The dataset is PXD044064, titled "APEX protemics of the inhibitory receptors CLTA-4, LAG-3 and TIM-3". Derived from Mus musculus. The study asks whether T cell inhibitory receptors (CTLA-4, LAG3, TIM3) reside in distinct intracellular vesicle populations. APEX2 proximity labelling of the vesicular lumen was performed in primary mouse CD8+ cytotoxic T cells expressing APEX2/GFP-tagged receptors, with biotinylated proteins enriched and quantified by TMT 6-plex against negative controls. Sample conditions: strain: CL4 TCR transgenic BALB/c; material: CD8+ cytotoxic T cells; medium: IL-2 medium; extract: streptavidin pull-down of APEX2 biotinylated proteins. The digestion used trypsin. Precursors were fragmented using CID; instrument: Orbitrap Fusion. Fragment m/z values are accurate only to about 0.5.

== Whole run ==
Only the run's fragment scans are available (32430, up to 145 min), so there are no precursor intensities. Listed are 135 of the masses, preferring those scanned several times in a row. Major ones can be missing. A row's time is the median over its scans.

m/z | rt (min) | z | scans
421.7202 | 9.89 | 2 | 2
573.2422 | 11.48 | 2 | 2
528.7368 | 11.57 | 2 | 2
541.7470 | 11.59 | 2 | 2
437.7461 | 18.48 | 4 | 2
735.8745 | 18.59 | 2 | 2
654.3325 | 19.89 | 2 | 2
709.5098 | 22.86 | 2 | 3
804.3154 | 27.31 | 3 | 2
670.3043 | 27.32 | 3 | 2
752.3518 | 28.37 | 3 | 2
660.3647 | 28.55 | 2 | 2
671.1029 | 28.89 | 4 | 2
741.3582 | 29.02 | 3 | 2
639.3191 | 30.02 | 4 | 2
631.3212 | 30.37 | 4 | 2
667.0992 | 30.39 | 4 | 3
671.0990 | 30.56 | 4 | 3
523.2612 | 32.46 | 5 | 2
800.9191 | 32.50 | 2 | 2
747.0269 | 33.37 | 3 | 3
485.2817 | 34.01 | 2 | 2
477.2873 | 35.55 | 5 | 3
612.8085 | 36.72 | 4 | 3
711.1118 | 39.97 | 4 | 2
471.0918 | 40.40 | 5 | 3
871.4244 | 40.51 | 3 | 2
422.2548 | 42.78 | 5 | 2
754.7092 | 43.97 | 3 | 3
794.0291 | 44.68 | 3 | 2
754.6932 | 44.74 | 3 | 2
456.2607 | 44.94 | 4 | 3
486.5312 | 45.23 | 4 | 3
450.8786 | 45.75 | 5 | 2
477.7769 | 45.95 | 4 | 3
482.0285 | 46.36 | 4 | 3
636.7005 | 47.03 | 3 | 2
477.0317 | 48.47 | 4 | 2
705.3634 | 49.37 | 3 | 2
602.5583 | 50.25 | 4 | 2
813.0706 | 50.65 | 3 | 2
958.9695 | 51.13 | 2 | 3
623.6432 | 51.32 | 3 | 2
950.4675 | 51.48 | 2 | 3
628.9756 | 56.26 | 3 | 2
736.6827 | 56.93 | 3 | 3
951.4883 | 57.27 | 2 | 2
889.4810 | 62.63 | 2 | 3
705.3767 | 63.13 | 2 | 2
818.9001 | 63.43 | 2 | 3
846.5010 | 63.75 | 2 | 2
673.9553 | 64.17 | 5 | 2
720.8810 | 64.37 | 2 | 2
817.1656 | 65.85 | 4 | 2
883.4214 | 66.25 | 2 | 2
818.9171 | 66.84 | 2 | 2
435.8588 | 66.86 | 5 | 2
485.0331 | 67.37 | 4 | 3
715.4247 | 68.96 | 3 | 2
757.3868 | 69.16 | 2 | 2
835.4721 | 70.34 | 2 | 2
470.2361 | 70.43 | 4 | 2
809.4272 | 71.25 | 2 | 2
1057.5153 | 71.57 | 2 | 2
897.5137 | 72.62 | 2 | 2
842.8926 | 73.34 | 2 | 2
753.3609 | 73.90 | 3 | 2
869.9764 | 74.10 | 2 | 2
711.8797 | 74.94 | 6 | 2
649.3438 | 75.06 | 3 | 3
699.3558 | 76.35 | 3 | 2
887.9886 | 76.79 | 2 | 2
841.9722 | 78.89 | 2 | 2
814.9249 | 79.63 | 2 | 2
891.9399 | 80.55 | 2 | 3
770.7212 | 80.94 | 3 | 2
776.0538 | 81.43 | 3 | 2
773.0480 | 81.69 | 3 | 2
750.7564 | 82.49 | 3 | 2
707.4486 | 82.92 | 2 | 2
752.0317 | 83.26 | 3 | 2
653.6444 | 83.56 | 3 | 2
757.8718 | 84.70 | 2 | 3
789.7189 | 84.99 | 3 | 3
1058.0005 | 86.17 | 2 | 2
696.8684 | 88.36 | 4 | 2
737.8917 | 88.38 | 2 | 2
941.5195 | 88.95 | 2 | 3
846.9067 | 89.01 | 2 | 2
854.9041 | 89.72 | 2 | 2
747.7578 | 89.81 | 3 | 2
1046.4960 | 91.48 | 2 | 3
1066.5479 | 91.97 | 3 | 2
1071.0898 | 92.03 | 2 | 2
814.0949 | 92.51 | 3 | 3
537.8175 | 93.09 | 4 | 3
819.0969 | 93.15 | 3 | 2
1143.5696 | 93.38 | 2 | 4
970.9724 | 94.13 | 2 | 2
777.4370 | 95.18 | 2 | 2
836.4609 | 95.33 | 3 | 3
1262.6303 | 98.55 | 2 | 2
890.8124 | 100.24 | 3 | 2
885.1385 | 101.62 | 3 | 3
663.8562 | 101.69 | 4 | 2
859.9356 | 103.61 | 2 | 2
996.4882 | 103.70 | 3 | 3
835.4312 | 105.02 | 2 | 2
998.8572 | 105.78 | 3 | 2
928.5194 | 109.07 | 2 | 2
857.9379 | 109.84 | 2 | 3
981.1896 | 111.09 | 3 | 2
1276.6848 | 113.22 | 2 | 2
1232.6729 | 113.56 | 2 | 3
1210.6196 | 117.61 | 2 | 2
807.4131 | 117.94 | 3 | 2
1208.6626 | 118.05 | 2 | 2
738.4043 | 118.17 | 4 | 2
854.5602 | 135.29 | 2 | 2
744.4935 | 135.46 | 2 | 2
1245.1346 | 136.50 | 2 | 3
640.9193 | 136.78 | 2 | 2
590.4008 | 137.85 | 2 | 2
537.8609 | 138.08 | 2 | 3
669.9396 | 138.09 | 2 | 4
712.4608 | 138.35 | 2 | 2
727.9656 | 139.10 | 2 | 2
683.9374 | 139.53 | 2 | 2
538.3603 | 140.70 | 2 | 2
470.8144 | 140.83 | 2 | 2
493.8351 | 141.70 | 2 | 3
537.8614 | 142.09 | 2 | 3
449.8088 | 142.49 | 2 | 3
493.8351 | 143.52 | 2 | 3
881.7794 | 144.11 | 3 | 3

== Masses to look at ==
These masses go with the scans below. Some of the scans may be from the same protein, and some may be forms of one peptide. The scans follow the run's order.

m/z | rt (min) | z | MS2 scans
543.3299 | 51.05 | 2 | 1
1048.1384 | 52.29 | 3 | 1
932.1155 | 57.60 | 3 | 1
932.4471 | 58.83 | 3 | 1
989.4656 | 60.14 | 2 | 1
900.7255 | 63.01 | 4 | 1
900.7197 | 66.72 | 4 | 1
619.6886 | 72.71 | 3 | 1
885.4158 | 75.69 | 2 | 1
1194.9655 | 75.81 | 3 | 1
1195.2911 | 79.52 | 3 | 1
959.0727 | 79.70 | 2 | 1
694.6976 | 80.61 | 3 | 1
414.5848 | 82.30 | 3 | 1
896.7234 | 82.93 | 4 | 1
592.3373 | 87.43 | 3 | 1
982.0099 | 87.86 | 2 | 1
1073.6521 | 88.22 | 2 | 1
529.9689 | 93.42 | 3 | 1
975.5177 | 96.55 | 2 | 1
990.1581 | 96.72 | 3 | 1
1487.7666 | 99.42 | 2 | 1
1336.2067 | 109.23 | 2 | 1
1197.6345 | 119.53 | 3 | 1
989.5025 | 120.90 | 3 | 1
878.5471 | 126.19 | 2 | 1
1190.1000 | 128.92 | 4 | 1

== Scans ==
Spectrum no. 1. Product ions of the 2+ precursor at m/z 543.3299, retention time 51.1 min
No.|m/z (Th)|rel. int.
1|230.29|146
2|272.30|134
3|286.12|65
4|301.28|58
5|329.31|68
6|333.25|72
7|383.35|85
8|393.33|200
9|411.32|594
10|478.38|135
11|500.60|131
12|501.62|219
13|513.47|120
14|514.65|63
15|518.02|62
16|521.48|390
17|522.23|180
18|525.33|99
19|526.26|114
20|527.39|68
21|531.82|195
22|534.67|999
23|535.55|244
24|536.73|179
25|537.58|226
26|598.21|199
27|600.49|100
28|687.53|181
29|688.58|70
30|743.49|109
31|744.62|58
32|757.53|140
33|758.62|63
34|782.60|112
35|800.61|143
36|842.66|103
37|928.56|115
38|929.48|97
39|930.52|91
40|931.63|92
Candidates:
1. [TMT6plex]-LGAETLPR, leaning
Protein: Cardiotrophin-like cytokine factor 1 (Clcf1, Q9QZM3), if the peptide is right
Ion assignments: 534.67 precursor-H2O 2+, 272.30 y2, 743.49 y7, 600.49 b4, 744.62 y7 M+1

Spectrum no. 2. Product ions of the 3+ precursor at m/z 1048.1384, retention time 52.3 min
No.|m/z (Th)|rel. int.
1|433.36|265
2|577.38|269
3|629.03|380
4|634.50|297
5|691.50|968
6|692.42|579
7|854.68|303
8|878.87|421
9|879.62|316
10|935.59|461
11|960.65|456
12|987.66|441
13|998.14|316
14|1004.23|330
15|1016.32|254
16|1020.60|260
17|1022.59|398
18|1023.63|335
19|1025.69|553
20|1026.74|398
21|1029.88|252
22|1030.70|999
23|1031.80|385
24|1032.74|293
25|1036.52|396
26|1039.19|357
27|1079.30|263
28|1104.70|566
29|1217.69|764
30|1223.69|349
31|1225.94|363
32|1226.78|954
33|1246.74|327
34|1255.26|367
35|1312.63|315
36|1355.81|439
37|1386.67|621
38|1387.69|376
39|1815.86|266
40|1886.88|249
Candidates:
1. [TMT6plex]-GGGSGFGGESGGSYGGGEEASGSGGGYGGGSGK[TMT6plex], fairly confident
Protein: Keratin, type I cytoskeletal 9 (KRT9, P35527, Homo sapiens) (or a close relative), a common contaminant
Ion assignments: 691.50 y6, 1226.78 b27 2+, 1386.67 b14, 1104.70 y24 2+, 1025.69 y10, 935.59 b9, 960.65 y20 2+, 987.66 b21 2+, 1355.81 b31 2+, 878.87 y19 2+, 1026.74 y10 M+1, 1022.59 b10, 629.03 y13 2+, 1387.69 b14 M+1, 1255.26 b28 2+, 1223.69 b13, 1004.23 y21 2+, 854.68 y7, 634.50 y5, 577.38 y4, 1815.86 b19, 433.36 y2, 1079.30 b24-H2O 2+, 1016.32 b22 2+, 1886.88 b20

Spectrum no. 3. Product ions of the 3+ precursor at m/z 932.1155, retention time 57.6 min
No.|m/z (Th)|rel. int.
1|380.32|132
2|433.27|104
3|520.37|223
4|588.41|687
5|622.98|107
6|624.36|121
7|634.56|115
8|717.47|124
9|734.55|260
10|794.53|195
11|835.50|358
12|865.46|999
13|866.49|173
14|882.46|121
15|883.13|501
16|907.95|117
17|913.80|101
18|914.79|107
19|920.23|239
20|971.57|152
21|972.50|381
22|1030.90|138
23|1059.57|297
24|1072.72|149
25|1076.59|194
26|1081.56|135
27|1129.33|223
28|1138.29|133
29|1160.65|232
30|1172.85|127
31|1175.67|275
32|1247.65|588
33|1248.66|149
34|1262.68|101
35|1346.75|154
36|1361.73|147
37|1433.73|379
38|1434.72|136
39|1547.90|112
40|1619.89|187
Candidates:
1. [TMT6plex]-MSGEC[Carbamidomethyl]APNVSVSVSTSHTTISGGGSR, confident
Protein: Keratin, type II cytoskeletal 1 (KRT1, P04264, Homo sapiens) (or a close relative), a common contaminant
Ion assignments: 865.46 b6, 588.41 b9 2+, 1247.65 y13, 972.50 y10, 1433.73 y15, 835.50 y9, 1059.57 y11, 1175.67 b9, 734.55 y8, 1160.65 y12, 520.37 y6, 1129.33 b20-H2O 2+, 794.53 b5, 1076.59 b8, 1619.89 y17, 866.49 b6 M+1, 1346.75 y14, 971.57 b17-H2O 2+, 1072.72 b19-H2O 2+ or y22-NH3 2+, 1248.66 y13 M+1, 1361.73 b11, 1030.90 b18 2+, 1434.72 y15 M+1, 1138.29 b20 2+, 1172.85 b21-H2O 2+, 717.47 y15 2+ or y8-NH3, 624.36 y13 2+, 1547.90 b13, 433.27 y5, 1262.68 b10

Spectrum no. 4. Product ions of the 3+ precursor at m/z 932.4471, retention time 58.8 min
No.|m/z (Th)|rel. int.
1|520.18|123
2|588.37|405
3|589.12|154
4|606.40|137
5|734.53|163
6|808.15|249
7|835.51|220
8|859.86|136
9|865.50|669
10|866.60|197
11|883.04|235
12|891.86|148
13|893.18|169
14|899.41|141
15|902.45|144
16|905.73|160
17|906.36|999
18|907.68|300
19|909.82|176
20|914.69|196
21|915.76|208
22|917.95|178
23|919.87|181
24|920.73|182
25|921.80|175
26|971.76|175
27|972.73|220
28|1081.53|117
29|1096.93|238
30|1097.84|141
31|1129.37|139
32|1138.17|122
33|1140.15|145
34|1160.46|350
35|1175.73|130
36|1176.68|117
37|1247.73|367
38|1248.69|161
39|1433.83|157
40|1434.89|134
Candidates:
1. [TMT6plex]-MSGEC[Carbamidomethyl]APNVSVSVSTSHTTISGGGSR with an M+1 precursor, leaning
2. [TMT6plex]-MSGEC[Carbamidomethyl]APN[Deamidated]VSVSVSTSHTTISGGGSR, doubtful
Deamidation and a 13C precursor both add about 1 Da.
Protein: Keratin, type II cytoskeletal 1 (KRT1, P04264, Homo sapiens) (or a close relative), a common contaminant
Ion assignments for the leading candidate: 865.50 b6, 588.37 b9 2+, 1247.73 y13, 972.73 y10, 835.51 y9, 866.60 b6 M+1, 971.76 b17-H2O 2+, 734.53 y8, 1248.69 y13 M+1, 1433.83 y15, 1129.37 b20-H2O 2+, 1434.89 y15 M+1, 1175.73 b9, 1138.17 b20 2+, 1176.68 b9 M+1

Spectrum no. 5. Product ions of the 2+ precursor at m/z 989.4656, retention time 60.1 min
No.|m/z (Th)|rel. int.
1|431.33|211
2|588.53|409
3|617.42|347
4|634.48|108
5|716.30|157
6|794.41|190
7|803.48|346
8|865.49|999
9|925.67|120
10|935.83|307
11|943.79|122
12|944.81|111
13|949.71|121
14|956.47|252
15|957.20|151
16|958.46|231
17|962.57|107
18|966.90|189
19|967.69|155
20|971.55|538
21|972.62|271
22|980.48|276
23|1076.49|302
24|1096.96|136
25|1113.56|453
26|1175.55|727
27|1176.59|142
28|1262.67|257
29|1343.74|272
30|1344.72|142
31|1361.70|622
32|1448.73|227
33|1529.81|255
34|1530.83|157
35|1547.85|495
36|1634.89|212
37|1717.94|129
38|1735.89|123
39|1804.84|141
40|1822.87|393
Against scan 3, the neutral mass is about 816.41 Da lighter. The peaks in common include scan 3's b5, b6, b8, b9, b10, b11 and b13. Moved by the same mass: that scan's y13 to 431.33 (y4 here), y15 to 617.42 (y6 here), y17 to 803.48 (y8 here).
Candidates:
1. [TMT6plex]-MSGEC[Carbamidomethyl]APNVSVSVSTSH, confident
Protein: Keratin, type II cytoskeletal 1 (KRT1, P04264, Homo sapiens) (or a close relative), a common contaminant
Ion assignments: 865.49 b6, 1175.55 b9, 1361.70 b11, 1547.85 b13, 1113.56 y11, 1822.87 b16, 617.42 y6, 803.48 y8, 1076.49 b8, 980.48 precursor-H2O 2+, 1343.74 b11-H2O, 1262.67 b10, 1529.81 b13-H2O, 1448.73 b12, 1634.89 b14, 431.33 y4, 794.41 b5, 716.30 y7, 1176.59 b9 M+1, 1804.84 b16-H2O, 1717.94 b15-H2O, 1735.89 b15, 634.48 b4, 962.57 b7

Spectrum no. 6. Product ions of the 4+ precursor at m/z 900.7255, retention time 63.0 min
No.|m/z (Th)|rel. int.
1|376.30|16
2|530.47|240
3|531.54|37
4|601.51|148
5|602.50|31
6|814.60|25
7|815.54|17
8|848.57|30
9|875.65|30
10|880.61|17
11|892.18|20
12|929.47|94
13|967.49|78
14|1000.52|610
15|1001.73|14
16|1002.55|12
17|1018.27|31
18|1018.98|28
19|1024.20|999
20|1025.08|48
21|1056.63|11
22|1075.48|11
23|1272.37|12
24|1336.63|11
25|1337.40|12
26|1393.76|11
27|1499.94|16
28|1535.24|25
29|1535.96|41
Candidates:
1. [TMT6plex]-NHK[TMT6plex]EEM[Oxidation]SQLTGQNSGDVNVEINVAPGK[TMT6plex] with an M+1 precursor, fairly confident
Protein: Keratin, type I cytoskeletal 9 (KRT9, P35527, Homo sapiens) (or a close relative), a common contaminant
Ion assignments: 1024.20 b24 3+, 1000.52 b23 3+, 530.47 y3, 601.51 y4, 929.47 b12 2+ or b21 3+, 531.54 y3 M+1, 602.50 y4 M+1, 848.57 b19 3+, 1535.24 b24 2+

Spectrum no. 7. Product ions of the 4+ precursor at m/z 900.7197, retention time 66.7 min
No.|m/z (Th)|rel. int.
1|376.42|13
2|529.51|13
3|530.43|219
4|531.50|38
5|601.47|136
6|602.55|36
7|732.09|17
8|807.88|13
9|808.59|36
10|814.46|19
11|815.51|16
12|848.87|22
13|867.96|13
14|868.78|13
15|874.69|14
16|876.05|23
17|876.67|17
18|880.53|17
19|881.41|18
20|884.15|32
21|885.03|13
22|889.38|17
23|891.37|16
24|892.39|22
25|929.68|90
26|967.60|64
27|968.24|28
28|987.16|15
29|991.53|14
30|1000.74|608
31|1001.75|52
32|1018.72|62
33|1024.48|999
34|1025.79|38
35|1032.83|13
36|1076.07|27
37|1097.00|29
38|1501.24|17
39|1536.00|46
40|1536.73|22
Candidates:
1. [TMT6plex]-NHK[TMT6plex]EEM[Oxidation]SQLTGQN[Deamidated]SGDVNVEINVAPGK[TMT6plex], doubtful
2. [TMT6plex]-NHK[TMT6plex]EEM[Oxidation]SQLTGQNSGDVNVEIN[Deamidated]VAPGK[TMT6plex], doubtful
3. [TMT6plex]-N[Deamidated]HK[TMT6plex]EEM[Oxidation]SQLTGQNSGDVNVEINVAPGK[TMT6plex], doubtful
4. [TMT6plex]-NHK[TMT6plex]EEM[Oxidation]SQLTGQNSGDVN[Deamidated]VEINVAPGK[TMT6plex], doubtful
Same sequence; the site is what is uncertain.
Protein: Keratin, type I cytoskeletal 9 (KRT9, P35527, Homo sapiens) (or a close relative), a common contaminant, if the peptide is right
Ion assignments for the leading candidate: 1024.48 b24 3+, 1000.74 b23 3+, 530.43 y3, 601.47 y4, 929.68 b12 2+ or b21 3+, 967.60 b4, 1536.00 b24 2+, 531.50 y3 M+1, 602.55 y4 M+1, 848.87 b19 3+

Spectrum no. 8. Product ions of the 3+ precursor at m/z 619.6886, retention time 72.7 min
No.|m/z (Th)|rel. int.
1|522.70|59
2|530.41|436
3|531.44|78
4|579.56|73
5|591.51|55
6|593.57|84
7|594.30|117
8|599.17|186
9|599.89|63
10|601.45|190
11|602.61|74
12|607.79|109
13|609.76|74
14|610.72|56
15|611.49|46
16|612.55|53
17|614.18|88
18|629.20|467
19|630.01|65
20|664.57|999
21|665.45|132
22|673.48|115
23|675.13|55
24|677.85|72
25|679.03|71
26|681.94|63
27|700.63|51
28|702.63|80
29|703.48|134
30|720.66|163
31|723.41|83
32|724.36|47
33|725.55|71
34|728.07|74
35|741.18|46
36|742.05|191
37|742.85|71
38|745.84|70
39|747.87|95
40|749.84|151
Candidates:
1. [TMT6plex]-SGDVNVEINVAPGK[TMT6plex], leaning
Protein: Keratin, type I cytoskeletal 9 (KRT9, P35527, Homo sapiens) (or a close relative), a common contaminant, if the peptide is right
Ion assignments: 664.57 b11 2+, 629.20 b10 2+, 530.41 y3, 601.45 y4, 531.44 y3 M+1, 602.61 y4 M+1, 700.63 y5

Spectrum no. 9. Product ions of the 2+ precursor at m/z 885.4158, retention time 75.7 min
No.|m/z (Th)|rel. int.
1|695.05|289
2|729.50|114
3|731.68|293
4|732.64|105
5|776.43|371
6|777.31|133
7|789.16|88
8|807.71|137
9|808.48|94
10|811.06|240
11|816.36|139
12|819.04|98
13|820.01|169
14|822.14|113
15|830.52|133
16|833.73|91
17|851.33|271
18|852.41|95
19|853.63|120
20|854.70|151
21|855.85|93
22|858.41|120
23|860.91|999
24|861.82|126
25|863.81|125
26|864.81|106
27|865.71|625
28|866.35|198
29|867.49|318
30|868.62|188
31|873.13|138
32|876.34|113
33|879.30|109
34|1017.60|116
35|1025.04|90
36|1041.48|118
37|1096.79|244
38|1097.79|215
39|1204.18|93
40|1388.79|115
Candidates:
1. [TMT6plex]-QEIEC[Carbamidomethyl]QNQEYSL, leaning
Protein: Keratin, type I cytoskeletal 9 (KRT9, P35527, Homo sapiens) (or a close relative), a common contaminant, if the peptide is right
Ion assignments: 1041.48 y8, 1017.60 b6, 1388.79 b9, 729.50 b4, 876.34 precursor-H2O 2+

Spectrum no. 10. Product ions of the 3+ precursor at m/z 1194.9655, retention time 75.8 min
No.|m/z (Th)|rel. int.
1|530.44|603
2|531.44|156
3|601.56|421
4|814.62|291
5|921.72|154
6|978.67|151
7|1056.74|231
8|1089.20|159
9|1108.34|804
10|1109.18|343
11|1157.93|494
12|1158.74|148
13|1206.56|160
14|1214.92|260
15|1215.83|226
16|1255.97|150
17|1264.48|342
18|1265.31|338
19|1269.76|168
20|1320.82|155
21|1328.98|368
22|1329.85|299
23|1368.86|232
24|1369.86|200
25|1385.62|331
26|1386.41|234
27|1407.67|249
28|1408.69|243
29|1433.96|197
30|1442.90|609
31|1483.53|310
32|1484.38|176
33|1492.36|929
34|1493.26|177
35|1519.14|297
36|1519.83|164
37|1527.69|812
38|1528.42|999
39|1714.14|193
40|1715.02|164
Candidates:
1. [TMT6plex]-NHK[TMT6plex]EEMSQLTGQNSGDVNVEINVAPGK[TMT6plex], confident
Protein: Keratin, type I cytoskeletal 9 (KRT9, P35527, Homo sapiens) (or a close relative), a common contaminant
Ion assignments: 1527.69 b24 2+, 1108.34 b16 2+, 530.44 y3, 1157.93 b17 2+, 601.56 y4, 1328.98 b20 2+, 1264.48 b19 2+, 1385.62 b21 2+, 814.62 y6, 1214.92 b18 2+, 1368.86 y11, 1056.74 y8, 1369.86 y11 M+1, 1714.14 b11, 1269.76 y10, 1715.02 b11 M+1, 531.44 y3 M+1, 921.72 b12 2+, 978.67 b13 2+

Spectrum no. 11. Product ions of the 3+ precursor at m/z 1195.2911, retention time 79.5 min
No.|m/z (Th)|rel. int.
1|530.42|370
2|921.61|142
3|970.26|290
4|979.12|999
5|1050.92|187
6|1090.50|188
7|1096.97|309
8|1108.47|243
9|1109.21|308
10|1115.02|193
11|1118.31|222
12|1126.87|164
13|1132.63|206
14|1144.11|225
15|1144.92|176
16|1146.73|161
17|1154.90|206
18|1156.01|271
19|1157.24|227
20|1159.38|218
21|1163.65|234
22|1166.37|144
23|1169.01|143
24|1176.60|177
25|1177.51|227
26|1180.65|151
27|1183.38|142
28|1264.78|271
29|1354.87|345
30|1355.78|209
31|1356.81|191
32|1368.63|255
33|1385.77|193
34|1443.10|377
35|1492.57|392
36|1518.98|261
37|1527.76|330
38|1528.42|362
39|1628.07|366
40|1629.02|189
Compared with scan 10, the neutral mass is about 0.98 Da heavier. Shared peaks include scan 10's b12 2+, b13 2+, b19 2+, b21 2+, b24 2+ and y3.
Candidates:
1. [TMT6plex]-NHK[TMT6plex]EEMSQLTGQN[Deamidated]SGDVNVEINVAPGK[TMT6plex], tentative
2. [TMT6plex]-N[Deamidated]HK[TMT6plex]EEMSQLTGQNSGDVNVEINVAPGK[TMT6plex], doubtful
3. [TMT6plex]-NHK[TMT6plex]EEMSQ[Deamidated]LTGQNSGDVNVEINVAPGK[TMT6plex], doubtful
4. [TMT6plex]-NHK[TMT6plex]EEMSQLTGQ[Deamidated]NSGDVNVEINVAPGK[TMT6plex], doubtful
Same sequence; the site is what is uncertain.
Protein: Keratin, type I cytoskeletal 9 (KRT9, P35527, Homo sapiens) (or a close relative), a common contaminant
Ion assignments for the leading candidate: 979.12 b13 2+, 1492.57 b23 2+, 1443.10 b22 2+ or b8, 530.42 y3, 1628.07 y14, 1527.76 b24 2+, 1096.97 b5, 970.26 b13-H2O 2+, 1156.01 y9, 1264.78 b19 2+, 1518.98 b24-H2O 2+, 1385.77 b21 2+, 1629.02 y14 M+1, 1126.87 y20-H2O 2+, 921.61 b12 2+

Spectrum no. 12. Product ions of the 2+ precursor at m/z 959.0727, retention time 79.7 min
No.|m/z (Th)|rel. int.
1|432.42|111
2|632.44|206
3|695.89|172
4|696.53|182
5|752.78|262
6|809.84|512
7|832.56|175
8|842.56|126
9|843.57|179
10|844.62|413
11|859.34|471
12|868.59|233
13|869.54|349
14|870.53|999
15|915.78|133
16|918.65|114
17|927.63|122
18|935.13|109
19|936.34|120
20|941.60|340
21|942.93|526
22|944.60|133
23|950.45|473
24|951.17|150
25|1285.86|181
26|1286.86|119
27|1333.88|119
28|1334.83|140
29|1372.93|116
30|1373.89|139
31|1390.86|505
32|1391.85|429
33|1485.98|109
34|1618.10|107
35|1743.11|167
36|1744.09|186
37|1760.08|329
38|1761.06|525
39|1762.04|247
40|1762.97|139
Candidates:
1. SLVNLGGSK[TMT6plex]SISISVAR, confident
Protein: Keratin, type II cytoskeletal 1 (KRT1, P04264, Homo sapiens) (or a close relative), a common contaminant
Ion assignments: 809.84 y14 2+, 1390.86 y12, 950.45 precursor-H2O 2+, 859.34 y15 2+, 1391.85 y12 M+1, 752.78 y13 2+, 632.44 y6, 1744.09 b16 M+1, 1285.86 b11, 832.56 y8, 695.89 y12 2+, 1743.11 b16, 1373.89 y12-NH3, 915.78 y16 2+, 1286.86 b11 M+1, 1333.88 y11, 1372.93 b12, 432.42 y4, 1485.98 b13, 1618.10 y14

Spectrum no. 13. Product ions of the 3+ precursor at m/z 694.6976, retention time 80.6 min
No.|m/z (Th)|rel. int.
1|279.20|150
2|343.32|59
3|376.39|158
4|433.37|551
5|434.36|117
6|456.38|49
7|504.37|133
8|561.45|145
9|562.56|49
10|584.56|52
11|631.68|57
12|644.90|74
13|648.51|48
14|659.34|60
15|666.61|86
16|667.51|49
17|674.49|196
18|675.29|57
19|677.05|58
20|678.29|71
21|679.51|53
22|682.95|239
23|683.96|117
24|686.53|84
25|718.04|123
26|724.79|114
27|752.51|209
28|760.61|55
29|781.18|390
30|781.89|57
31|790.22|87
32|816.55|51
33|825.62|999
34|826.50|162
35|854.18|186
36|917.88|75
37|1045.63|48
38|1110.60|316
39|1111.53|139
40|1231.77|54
Candidates:
1. [TMT6plex]-LLEGGQEDFESSGAGK[TMT6plex], fairly confident
Protein: Keratin, type I cytoskeletal 9 (KRT9, P35527, Homo sapiens) (or a close relative), a common contaminant
Ion assignments: 825.62 b14 2+, 433.37 y2, 781.18 b13-H2O 2+, 752.51 b12-H2O 2+, 674.49 b10 2+, 854.18 b15 2+, 376.39 y1, 561.45 y4, 504.37 y3, 718.04 b11 2+, 434.36 y2 M+1, 790.22 b13 2+, 343.32 b1, 816.55 b14-H2O 2+, 562.56 y4 M+1, 456.38 b2, 648.51 y5

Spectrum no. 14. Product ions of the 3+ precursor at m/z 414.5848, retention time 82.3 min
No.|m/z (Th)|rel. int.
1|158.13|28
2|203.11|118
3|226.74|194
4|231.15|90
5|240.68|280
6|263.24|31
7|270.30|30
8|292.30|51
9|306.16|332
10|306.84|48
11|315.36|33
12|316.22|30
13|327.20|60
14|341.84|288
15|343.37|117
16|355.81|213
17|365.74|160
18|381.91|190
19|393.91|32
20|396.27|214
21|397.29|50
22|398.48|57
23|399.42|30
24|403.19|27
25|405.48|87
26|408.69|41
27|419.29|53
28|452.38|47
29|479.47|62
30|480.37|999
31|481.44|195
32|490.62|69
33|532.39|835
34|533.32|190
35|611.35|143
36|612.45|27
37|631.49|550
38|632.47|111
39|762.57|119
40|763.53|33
Candidates:
1. [TMT6plex]-LHMVLRPF, confident
Protein: SWI/SNF-related matrix-associated actin-dependent regulator of chromatin subfamily A member 5 (Smarca5, Q91ZW3)
Ion assignments: 480.37 b2, 532.39 y4, 631.49 y5, 306.16 b3 2+, 240.68 b2 2+, 355.81 b4 2+, 481.44 b2 M+1, 381.91 y6 2+, 533.32 y4 M+1, 611.35 b3, 762.57 y6, 343.37 b1, 632.47 y5 M+1, 419.29 y3, 452.38 a2, 315.36 a1, 763.53 y6 M+1, 263.24 y2, 612.45 b3 M+1

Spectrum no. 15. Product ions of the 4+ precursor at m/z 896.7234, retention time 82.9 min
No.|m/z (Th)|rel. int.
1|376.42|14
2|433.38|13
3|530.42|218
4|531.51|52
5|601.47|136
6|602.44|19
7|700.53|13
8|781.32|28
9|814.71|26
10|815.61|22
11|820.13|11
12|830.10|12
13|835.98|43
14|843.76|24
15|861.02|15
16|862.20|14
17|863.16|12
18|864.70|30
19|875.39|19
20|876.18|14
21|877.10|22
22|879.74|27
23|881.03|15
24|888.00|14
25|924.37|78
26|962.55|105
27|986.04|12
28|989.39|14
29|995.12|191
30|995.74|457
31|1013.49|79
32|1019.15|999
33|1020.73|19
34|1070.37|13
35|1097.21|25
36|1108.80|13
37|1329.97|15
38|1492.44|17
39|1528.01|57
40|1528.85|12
Candidates:
1. [TMT6plex]-N[Deamidated]HK[TMT6plex]EEMSQLTGQNSGDVNVEINVAPGK[TMT6plex], doubtful
2. [TMT6plex]-NHK[TMT6plex]EEMSQLTGQN[Deamidated]SGDVNVEINVAPGK[TMT6plex], doubtful
3. [TMT6plex]-NHK[TMT6plex]EEMSQLTGQNSGDVNVEIN[Deamidated]VAPGK[TMT6plex], doubtful
4. [TMT6plex]-NHK[TMT6plex]EEMSQLTGQNSGDVN[Deamidated]VEINVAPGK[TMT6plex], doubtful
Same sequence; the site is what is uncertain.
Protein: Keratin, type I cytoskeletal 9 (KRT9, P35527, Homo sapiens) (or a close relative), a common contaminant, if the peptide is right
Ion assignments for the leading candidate: 1019.15 b24 3+, 530.42 y3, 995.12 b23 3+, 601.47 y4, 962.55 b22 3+, 924.37 b21 3+, 1528.01 b24 2+, 531.51 y3 M+1, 843.76 b19 3+, 602.44 y4 M+1

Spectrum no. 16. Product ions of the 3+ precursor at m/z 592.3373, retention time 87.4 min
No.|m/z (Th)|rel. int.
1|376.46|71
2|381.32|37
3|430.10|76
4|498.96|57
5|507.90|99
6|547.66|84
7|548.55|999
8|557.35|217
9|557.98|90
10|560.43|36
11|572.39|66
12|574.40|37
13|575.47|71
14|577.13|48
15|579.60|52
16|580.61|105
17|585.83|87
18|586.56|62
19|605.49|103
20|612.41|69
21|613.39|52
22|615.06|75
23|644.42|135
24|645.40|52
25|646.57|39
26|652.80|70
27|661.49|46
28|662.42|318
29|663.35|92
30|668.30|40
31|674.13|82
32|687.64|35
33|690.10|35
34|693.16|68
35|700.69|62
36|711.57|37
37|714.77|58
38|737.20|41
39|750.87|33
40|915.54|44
Candidates:
1. [TMT6plex]-DQIVDLTVGNN[Deamidated]K[TMT6plex], tentative
2. [TMT6plex]-DQIVDLTVGN[Deamidated]NK[TMT6plex], doubtful
Same sequence; the site is what is uncertain.
Protein: Keratin, type I cytoskeletal 9 (KRT9, P35527, Homo sapiens) (or a close relative), a common contaminant
Ion assignments for the leading candidate: 548.55 b8-H2O 2+, 662.42 y4, 557.35 b8 2+, 644.42 y4-H2O, 605.49 y3, 507.90 b7 2+, 663.35 y4 M+1, 585.83 b9 2+, 376.46 y1, 700.69 b11 2+, 645.40 y4-H2O M+1

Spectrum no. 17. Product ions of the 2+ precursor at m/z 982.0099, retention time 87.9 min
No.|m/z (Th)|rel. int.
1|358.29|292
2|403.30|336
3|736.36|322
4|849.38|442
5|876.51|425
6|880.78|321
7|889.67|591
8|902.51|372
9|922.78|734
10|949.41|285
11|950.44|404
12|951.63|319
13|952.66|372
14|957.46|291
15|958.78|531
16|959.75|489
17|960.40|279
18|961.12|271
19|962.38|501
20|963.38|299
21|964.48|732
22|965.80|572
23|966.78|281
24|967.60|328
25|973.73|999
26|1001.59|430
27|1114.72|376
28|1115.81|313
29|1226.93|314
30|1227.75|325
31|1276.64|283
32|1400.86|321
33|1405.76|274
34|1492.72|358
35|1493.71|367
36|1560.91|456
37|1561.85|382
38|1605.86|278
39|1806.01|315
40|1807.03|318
Candidates:
1. [TMT6plex]-QISETNVILSMDNNR, confident
Protein: Keratin, type II cytoskeletal 1 (KRT1, P04264, Homo sapiens) (or a close relative), a common contaminant
Ion assignments: 962.38 y8, 1560.91 b12, 849.38 y7, 1001.59 b7, 1561.85 b12 M+1, 1114.72 b8, 902.51 b6, 1493.71 y13 M+1, 1492.72 y13, 403.30 y3, 1227.75 b9, 736.36 y6, 1115.81 b8 M+1, 963.38 y8 M+1, 358.29 b1, 1276.64 y11, 1605.86 y14, 1405.76 y12

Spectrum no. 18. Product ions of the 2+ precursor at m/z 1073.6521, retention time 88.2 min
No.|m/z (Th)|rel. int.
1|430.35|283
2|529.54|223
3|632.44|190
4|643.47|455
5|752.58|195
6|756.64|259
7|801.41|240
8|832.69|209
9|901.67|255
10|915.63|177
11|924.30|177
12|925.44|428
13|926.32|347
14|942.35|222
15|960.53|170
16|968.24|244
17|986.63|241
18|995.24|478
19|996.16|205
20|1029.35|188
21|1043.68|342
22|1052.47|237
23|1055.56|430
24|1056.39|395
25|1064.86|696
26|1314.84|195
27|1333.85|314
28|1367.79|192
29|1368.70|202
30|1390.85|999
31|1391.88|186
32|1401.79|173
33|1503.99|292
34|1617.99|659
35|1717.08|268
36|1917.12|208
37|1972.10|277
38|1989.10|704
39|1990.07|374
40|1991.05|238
Against scan 12, the neutral mass is about 229.16 Da heavier. Recurring here: scan 12's y6, y8, y11, y12, y13 2+, y14 and y16 2+. Moved by the same mass: scan 12's b16 to 1972.10.
Candidates:
1. [TMT6plex]-SLVNLGGSK[TMT6plex]SISISVAR, confident
Protein: Keratin, type II cytoskeletal 1 (KRT1, P04264, Homo sapiens) (or a close relative), a common contaminant
Ion assignments: 1390.85 y12, 1064.86 precursor-H2O 2+, 1617.99 y14, 643.47 b4, 1333.85 y11, 1503.99 y13, 430.35 b2, 1972.10 b16, 1717.08 y15, 756.64 b5, 901.67 b14 2+, 986.63 b16 2+, 529.54 b3, 832.69 y8, 752.58 y13 2+, 1314.84 b9, 632.44 y6, 1391.88 y12 M+1, 915.63 y16 2+, 1401.79 b10

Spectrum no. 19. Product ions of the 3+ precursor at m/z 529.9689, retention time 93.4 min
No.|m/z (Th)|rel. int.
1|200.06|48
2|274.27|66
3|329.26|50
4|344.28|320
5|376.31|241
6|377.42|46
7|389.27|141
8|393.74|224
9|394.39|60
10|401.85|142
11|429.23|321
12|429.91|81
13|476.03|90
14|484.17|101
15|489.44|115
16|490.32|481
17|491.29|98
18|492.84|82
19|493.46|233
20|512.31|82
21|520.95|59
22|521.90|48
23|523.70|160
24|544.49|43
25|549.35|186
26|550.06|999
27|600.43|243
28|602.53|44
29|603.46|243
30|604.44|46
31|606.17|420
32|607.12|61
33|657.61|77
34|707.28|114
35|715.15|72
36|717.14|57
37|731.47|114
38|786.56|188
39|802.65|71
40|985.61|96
Candidates:
1. [TMT6plex]-ISNLEAQITDVR, confident
Protein: Keratin, type I cytoskeletal 9 (KRT9, P35527, Homo sapiens) (or a close relative), a common contaminant
Ion assignments: 550.06 b8 2+, 490.32 y4, 429.23 b6 2+, 600.43 b9 2+, 603.46 y5, 493.46 b7 2+, 786.56 b5, 401.85 y7 2+, 389.27 y3, 707.28 b11 2+, 731.47 y6, 491.29 y4 M+1, 985.61 b7, 802.65 y7, 274.27 y2, 329.26 b4 2+, 604.44 y5 M+1, 544.49 b3

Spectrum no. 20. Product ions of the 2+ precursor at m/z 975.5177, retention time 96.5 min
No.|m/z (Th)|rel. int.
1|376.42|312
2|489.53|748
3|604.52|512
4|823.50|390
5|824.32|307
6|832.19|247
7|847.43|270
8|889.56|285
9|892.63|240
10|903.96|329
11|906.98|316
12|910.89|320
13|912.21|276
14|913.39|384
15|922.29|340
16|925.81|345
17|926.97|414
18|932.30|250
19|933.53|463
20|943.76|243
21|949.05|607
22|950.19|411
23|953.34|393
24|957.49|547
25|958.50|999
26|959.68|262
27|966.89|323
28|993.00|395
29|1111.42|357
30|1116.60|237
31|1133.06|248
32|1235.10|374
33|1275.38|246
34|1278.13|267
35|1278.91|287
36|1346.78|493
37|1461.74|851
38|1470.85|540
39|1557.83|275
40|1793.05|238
Candidates:
1. [TMT6plex]-YSPYYNTIDDLK[TMT6plex], confident
Protein: Keratin, type I cytoskeletal 9 (KRT9, P35527, Homo sapiens) (or a close relative), a common contaminant
Ion assignments: 1461.74 b10, 489.53 y2, 1470.85 y10, 604.52 y3, 1346.78 b9, 933.53 y6, 966.89 precursor-H2O 2+, 376.42 y1, 1557.83 y11 or b11-NH3

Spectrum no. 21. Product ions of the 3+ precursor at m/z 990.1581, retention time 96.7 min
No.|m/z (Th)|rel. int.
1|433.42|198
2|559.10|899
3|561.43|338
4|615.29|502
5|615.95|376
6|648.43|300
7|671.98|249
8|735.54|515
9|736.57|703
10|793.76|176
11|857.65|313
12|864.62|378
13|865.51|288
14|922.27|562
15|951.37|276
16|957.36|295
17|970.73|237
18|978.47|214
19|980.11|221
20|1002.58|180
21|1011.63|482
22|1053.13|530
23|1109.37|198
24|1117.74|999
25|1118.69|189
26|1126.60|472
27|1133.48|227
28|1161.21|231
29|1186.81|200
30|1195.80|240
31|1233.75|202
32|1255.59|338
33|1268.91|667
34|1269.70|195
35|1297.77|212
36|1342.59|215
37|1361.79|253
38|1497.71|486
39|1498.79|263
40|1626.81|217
Compared with scan 13, the neutral mass is about 886.38 Da heavier. Recurring here: that scan's y2, y4 and y5. Moved by the same mass, divided by the ion's charge: scan 13's b10 2+ to 1117.74 (b17 2+ here), b11 2+ to 1161.21 (b18 2+ here), b14 2+ to 1268.91 (b21 2+ here).
Candidates:
1. [TMT6plex]-EIETYHNLLEGGQEDFESSGAGK[TMT6plex], confident
Protein: Keratin, type I cytoskeletal 9 (KRT9, P35527, Homo sapiens) (or a close relative), a common contaminant
Ion assignments: 1117.74 b17 2+, 559.10 b7 2+, 736.57 b10 2+, 1268.91 b21 2+, 922.27 b14 2+, 735.54 y6, 615.29 b8 2+, 1497.71 y13, 1011.63 y8, 1126.60 y9, 864.62 y7, 1255.59 y10, 561.43 y4, 857.65 b13 2+, 648.43 y5, 1498.79 y13 M+1, 671.98 b9 2+, 1195.80 b19-H2O 2+, 970.73 b15-H2O 2+, 1161.21 b18 2+, 1626.81 y14, 433.42 y2, 1002.58 b6, 793.76 b12 2+

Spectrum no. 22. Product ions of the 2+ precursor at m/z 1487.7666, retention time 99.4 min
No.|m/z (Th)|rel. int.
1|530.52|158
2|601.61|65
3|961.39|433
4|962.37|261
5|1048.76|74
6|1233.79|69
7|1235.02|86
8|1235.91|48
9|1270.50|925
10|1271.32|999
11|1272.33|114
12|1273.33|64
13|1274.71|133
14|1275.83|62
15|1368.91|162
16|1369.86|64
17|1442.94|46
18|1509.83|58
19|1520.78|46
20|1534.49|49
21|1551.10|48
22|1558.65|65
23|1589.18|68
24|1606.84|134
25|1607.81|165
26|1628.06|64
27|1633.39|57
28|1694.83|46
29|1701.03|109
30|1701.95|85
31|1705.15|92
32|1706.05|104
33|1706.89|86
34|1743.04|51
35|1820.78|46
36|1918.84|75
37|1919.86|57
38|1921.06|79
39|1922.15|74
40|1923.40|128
Relative to scan 10, this peptide measures about 608.36 Da lighter. Recurring here: that scan's y3, y4 and y11.
Candidates:
1. [TMT6plex]-EEMSQLTGQNSGDVNVEINVAPGK[TMT6plex], fairly confident
Protein: Keratin, type I cytoskeletal 9 (KRT9, P35527, Homo sapiens) (or a close relative), a common contaminant
Ion assignments: 1607.81 b13 M+1, 1368.91 y11, 530.52 y3, 1606.84 b13, 1918.84 b16, 1048.76 b7, 1233.79 b9, 601.61 y4, 1369.86 y11 M+1, 1628.06 y14, 1919.86 b16 M+1

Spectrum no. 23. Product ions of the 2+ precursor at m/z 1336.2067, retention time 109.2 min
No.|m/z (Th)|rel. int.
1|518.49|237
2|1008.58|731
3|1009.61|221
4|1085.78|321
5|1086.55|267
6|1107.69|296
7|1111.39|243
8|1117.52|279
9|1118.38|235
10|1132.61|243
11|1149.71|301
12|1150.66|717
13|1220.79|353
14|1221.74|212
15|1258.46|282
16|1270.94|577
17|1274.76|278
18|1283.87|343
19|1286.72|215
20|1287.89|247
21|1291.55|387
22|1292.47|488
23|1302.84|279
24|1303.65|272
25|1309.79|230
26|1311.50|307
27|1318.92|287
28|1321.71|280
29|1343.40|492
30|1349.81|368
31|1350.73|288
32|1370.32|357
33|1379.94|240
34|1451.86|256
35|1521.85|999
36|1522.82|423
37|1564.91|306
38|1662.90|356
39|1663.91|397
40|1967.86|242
Candidates:
1. [TMT6plex]-LGEHNIDVLEGGEQFIDAEK[TMT6plex], tentative
2. [TMT6plex]-LGEHNIN[Deamidated]VLEGNEQFVNSAK[TMT6plex], doubtful
The fragments do not clearly separate these candidates.
Ion assignments for the leading candidate: 1008.58 b7, 1663.91 y13, 1349.81 b10, 1220.79 b9, 1564.91 y12, 1107.69 b8, 1350.73 b10 M+1, 1321.71 a10, 1451.86 y11, 1009.61 b7 M+1, 1221.74 b9 M+1

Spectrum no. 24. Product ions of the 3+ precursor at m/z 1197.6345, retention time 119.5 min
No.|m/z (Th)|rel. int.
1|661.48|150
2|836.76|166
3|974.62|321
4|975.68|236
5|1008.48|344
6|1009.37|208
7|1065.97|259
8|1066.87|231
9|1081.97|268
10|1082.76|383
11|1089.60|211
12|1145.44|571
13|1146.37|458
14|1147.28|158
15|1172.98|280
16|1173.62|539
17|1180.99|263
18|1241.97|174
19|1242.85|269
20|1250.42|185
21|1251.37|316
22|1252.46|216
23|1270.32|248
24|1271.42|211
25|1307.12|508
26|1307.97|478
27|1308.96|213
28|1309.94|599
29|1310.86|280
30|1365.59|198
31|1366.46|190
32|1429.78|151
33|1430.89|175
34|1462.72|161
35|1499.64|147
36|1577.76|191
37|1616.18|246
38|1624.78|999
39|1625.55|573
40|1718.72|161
Candidates:
1. [TMT6plex]-NYSPYYNTIDDLK[TMT6plex]DQ[Deamidated]IVDLTVGNNK[TMT6plex], tentative
2. [TMT6plex]-NYSPYYN[Deamidated]TIDDLK[TMT6plex]DQIVDLTVGNNK[TMT6plex], doubtful
3. [TMT6plex]-N[Deamidated]YSPYYNTIDDLK[TMT6plex]DQIVDLTVGNNK[TMT6plex], doubtful
Same sequence; the site is what is uncertain.
Protein: Keratin, type I cytoskeletal 9 (KRT9, P35527, Homo sapiens) (or a close relative), a common contaminant, if the peptide is right
Ion assignments for the leading candidate: 1624.78 y24 2+, 1145.44 b15 2+, 1008.48 y14 2+, 974.62 y7, 1251.37 b17 2+, 1242.85 b17-H2O 2+, 1065.97 y15 2+, 975.68 y7 M+1, 1089.60 y8, 1365.59 b19 2+, 1430.89 y11, 661.48 y4, 1499.64 y22 2+

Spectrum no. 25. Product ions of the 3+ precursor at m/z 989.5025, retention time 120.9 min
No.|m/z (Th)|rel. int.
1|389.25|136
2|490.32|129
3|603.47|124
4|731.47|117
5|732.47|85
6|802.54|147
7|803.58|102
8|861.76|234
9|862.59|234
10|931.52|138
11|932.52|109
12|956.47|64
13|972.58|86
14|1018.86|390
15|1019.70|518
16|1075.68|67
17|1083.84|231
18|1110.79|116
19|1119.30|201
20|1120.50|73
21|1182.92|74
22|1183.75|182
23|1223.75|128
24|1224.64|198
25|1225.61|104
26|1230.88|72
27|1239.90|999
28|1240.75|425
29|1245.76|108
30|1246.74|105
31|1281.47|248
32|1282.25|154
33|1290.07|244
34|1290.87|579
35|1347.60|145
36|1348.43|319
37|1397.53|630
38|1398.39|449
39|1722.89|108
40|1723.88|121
Compared with scan 19, this peptide measures about 1378.60 Da heavier. Shared peaks include scan 19's y3, y4, y5, y6 and y7. Moved by the same mass, divided by the ion's charge: scan 19's b4 2+ to 1018.86 (b15 2+ here), b7 2+ to 1182.92 (b18 2+ here), b9 2+ to 1290.07 (b20 2+ here).
Candidates:
1. [TMT6plex]-YC[Carbamidomethyl]GQLQMIQEQISNLEAQITDVR, fairly confident
Protein: Keratin, type I cytoskeletal 9 (KRT9, P35527, Homo sapiens) (or a close relative), a common contaminant
Ion assignments: 1018.86 b15 2+, 1290.07 b20 2+, 861.76 b12 2+, 802.54 y7, 1347.60 b21 2+, 931.52 y8, 389.25 y3, 490.32 y4, 1223.75 b8, 603.47 y5, 731.47 y6, 1245.76 y11, 1246.74 y11 M+1, 1182.92 b18 2+

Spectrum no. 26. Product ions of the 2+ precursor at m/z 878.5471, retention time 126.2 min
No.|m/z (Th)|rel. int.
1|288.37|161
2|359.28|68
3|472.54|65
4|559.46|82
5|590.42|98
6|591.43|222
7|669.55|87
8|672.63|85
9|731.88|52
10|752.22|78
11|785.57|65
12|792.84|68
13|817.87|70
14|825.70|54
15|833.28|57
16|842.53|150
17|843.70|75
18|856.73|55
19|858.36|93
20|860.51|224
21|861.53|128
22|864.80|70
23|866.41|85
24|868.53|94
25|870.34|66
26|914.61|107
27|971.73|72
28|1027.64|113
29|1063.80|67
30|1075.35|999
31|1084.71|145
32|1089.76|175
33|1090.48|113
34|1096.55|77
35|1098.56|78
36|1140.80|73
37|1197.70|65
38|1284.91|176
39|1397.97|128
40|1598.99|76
Candidates:
1. [TMT6plex]-ELSILELLNTLLR, confident
Protein: Myb-binding protein 1A (Mybbp1a, Q7TPV4)
Ion assignments: 1284.91 y11, 288.37 y2, 842.53 y7, 1084.71 y9, 1397.97 y12, 1027.64 b7, 914.61 b6, 590.42 y10-H2O 2+, 672.63 b4, 559.46 b3, 843.70 y7 M+1, 1140.80 b8, 971.73 y8, 359.28 b1, 1197.70 y10, 785.57 b5, 472.54 b2, 825.70 y7-NH3

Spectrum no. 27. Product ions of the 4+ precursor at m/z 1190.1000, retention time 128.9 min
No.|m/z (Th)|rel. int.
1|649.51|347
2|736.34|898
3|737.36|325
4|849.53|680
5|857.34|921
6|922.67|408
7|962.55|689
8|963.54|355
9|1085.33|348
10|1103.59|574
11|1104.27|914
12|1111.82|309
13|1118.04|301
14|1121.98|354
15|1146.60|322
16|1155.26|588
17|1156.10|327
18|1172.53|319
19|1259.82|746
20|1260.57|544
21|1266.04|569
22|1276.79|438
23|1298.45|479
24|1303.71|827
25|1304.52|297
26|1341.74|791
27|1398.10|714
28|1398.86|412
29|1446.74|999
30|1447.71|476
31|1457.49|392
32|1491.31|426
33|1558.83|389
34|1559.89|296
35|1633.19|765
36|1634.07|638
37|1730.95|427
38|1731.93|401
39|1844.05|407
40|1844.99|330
Candidates:
1. [TMT6plex]-LDNLQQEIDFLTALYQAELSQMQTQISETNVILSMDNNR with an M+1 precursor, fairly confident
Protein: Keratin, type II cytoskeletal 1 (KRT1, P04264, Homo sapiens) (or a close relative), a common contaminant
Ion assignments: 736.34 y6, 1633.19 b26 2+, 1398.10 b22 2+, 962.55 y8, 849.53 y7, 1155.26 y20 2+, 1730.95 b13, 1844.05 b14 or y32 2+, 1731.93 b13 M+1, 1457.49 y25 2+, 1558.83 b11, 963.54 y8 M+1, 737.36 y6 M+1, 1111.82 y19 2+, 1559.89 b11 M+1

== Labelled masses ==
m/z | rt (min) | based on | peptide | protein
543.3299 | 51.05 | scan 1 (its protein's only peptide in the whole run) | [TMT6plex]-LGAETLPR (uncertain) | Clcf1, if the peptide is right (rests on one peptide)
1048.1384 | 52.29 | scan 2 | [TMT6plex]-GGGSGFGGESGGSYGGGEEASGSGGGYGGGSGK[TMT6plex] | KRT9 of Homo sapiens (or a close relative), a contaminant
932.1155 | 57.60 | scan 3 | [TMT6plex]-MSGEC[Carbamidomethyl]APNVSVSVSTSHTTISGGGSR | KRT1 of Homo sapiens (or a close relative), a contaminant
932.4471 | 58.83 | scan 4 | [TMT6plex]-MSGEC[Carbamidomethyl]APNVSVSVSTSHTTISGGGSR with an M+1 precursor (uncertain) | KRT1 of Homo sapiens (or a close relative), a contaminant
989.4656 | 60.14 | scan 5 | [TMT6plex]-MSGEC[Carbamidomethyl]APNVSVSVSTSH | KRT1 of Homo sapiens (or a close relative), a contaminant
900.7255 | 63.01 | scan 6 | [TMT6plex]-NHK[TMT6plex]EEM[Oxidation]SQLTGQNSGDVNVEINVAPGK[TMT6plex] with an M+1 precursor | KRT9 of Homo sapiens (or a close relative), a contaminant
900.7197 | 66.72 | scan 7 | [TMT6plex]-NHK[TMT6plex]EEM[Oxidation]SQLTGQN[Deamidated]SGDVNVEINVAPGK[TMT6plex] (only a guess) | KRT9 of Homo sapiens (or a close relative), a contaminant, if the peptide is right
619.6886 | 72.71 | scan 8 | [TMT6plex]-SGDVNVEINVAPGK[TMT6plex] (uncertain) | KRT9 of Homo sapiens (or a close relative), a contaminant, if the peptide is right
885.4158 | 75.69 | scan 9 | [TMT6plex]-QEIEC[Carbamidomethyl]QNQEYSL (uncertain) | KRT9 of Homo sapiens (or a close relative), a contaminant, if the peptide is right
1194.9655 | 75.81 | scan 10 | [TMT6plex]-NHK[TMT6plex]EEMSQLTGQNSGDVNVEINVAPGK[TMT6plex] | KRT9 of Homo sapiens (or a close relative), a contaminant
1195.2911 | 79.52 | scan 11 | [TMT6plex]-NHK[TMT6plex]EEMSQLTGQN[Deamidated]SGDVNVEINVAPGK[TMT6plex] (site uncertain) | KRT9 of Homo sapiens (or a close relative), a contaminant
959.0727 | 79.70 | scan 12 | SLVNLGGSK[TMT6plex]SISISVAR | KRT1 of Homo sapiens (or a close relative), a contaminant
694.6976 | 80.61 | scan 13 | [TMT6plex]-LLEGGQEDFESSGAGK[TMT6plex] | KRT9 of Homo sapiens (or a close relative), a contaminant
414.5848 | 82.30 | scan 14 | [TMT6plex]-LHMVLRPF | Smarca5
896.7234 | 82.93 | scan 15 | [TMT6plex]-N[Deamidated]HK[TMT6plex]EEMSQLTGQNSGDVNVEINVAPGK[TMT6plex] (only a guess) | KRT9 of Homo sapiens (or a close relative), a contaminant, if the peptide is right
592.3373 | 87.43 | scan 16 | [TMT6plex]-DQIVDLTVGNN[Deamidated]K[TMT6plex] (site uncertain) | KRT9 of Homo sapiens (or a close relative), a contaminant
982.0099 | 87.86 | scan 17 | [TMT6plex]-QISETNVILSMDNNR | KRT1 of Homo sapiens (or a close relative), a contaminant
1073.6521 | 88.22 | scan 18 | [TMT6plex]-SLVNLGGSK[TMT6plex]SISISVAR | KRT1 of Homo sapiens (or a close relative), a contaminant
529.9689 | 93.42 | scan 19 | [TMT6plex]-ISNLEAQITDVR | KRT9 of Homo sapiens (or a close relative), a contaminant
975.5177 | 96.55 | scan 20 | [TMT6plex]-YSPYYNTIDDLK[TMT6plex] | KRT9 of Homo sapiens (or a close relative), a contaminant
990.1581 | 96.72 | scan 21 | [TMT6plex]-EIETYHNLLEGGQEDFESSGAGK[TMT6plex] | KRT9 of Homo sapiens (or a close relative), a contaminant
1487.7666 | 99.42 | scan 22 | [TMT6plex]-EEMSQLTGQNSGDVNVEINVAPGK[TMT6plex] | KRT9 of Homo sapiens (or a close relative), a contaminant
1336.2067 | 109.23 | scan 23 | [TMT6plex]-LGEHNIDVLEGGEQFIDAEK[TMT6plex] (uncertain) | -
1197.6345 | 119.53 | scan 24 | [TMT6plex]-NYSPYYNTIDDLK[TMT6plex]DQ[Deamidated]IVDLTVGNNK[TMT6plex] (only a guess) | KRT9 of Homo sapiens (or a close relative), a contaminant, if the peptide is right
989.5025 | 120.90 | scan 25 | [TMT6plex]-YC[Carbamidomethyl]GQLQMIQEQISNLEAQITDVR | KRT9 of Homo sapiens (or a close relative), a contaminant
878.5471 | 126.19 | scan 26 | [TMT6plex]-ELSILELLNTLLR | Mybbp1a
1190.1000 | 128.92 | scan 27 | [TMT6plex]-LDNLQQEIDFLTALYQAELSQMQTQISETNVILSMDNNR with an M+1 precursor | KRT1 of Homo sapiens (or a close relative), a contaminant

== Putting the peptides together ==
- Scans 2, 6, 10, 11, 13, 16, 19, 20, 21, 22 and 25: 9 peptides of Keratin, type I cytoskeletal 9 (KRT9, P35527, Homo sapiens), a common contaminant. These scans cover residues 201-224, 291-317, 405-427, 450-472 and 587-619 of its 623 residues. Scans 7, 8, 9, 15 and 24 may belong here too.
- Scans 3, 4, 5, 12, 17, 18 and 27: 5 peptides of Keratin, type II cytoskeletal 1 (KRT1, P04264, Homo sapiens), a common contaminant. These scans cover residues 66-82, 305-343 and 493-518 of its 644 residues.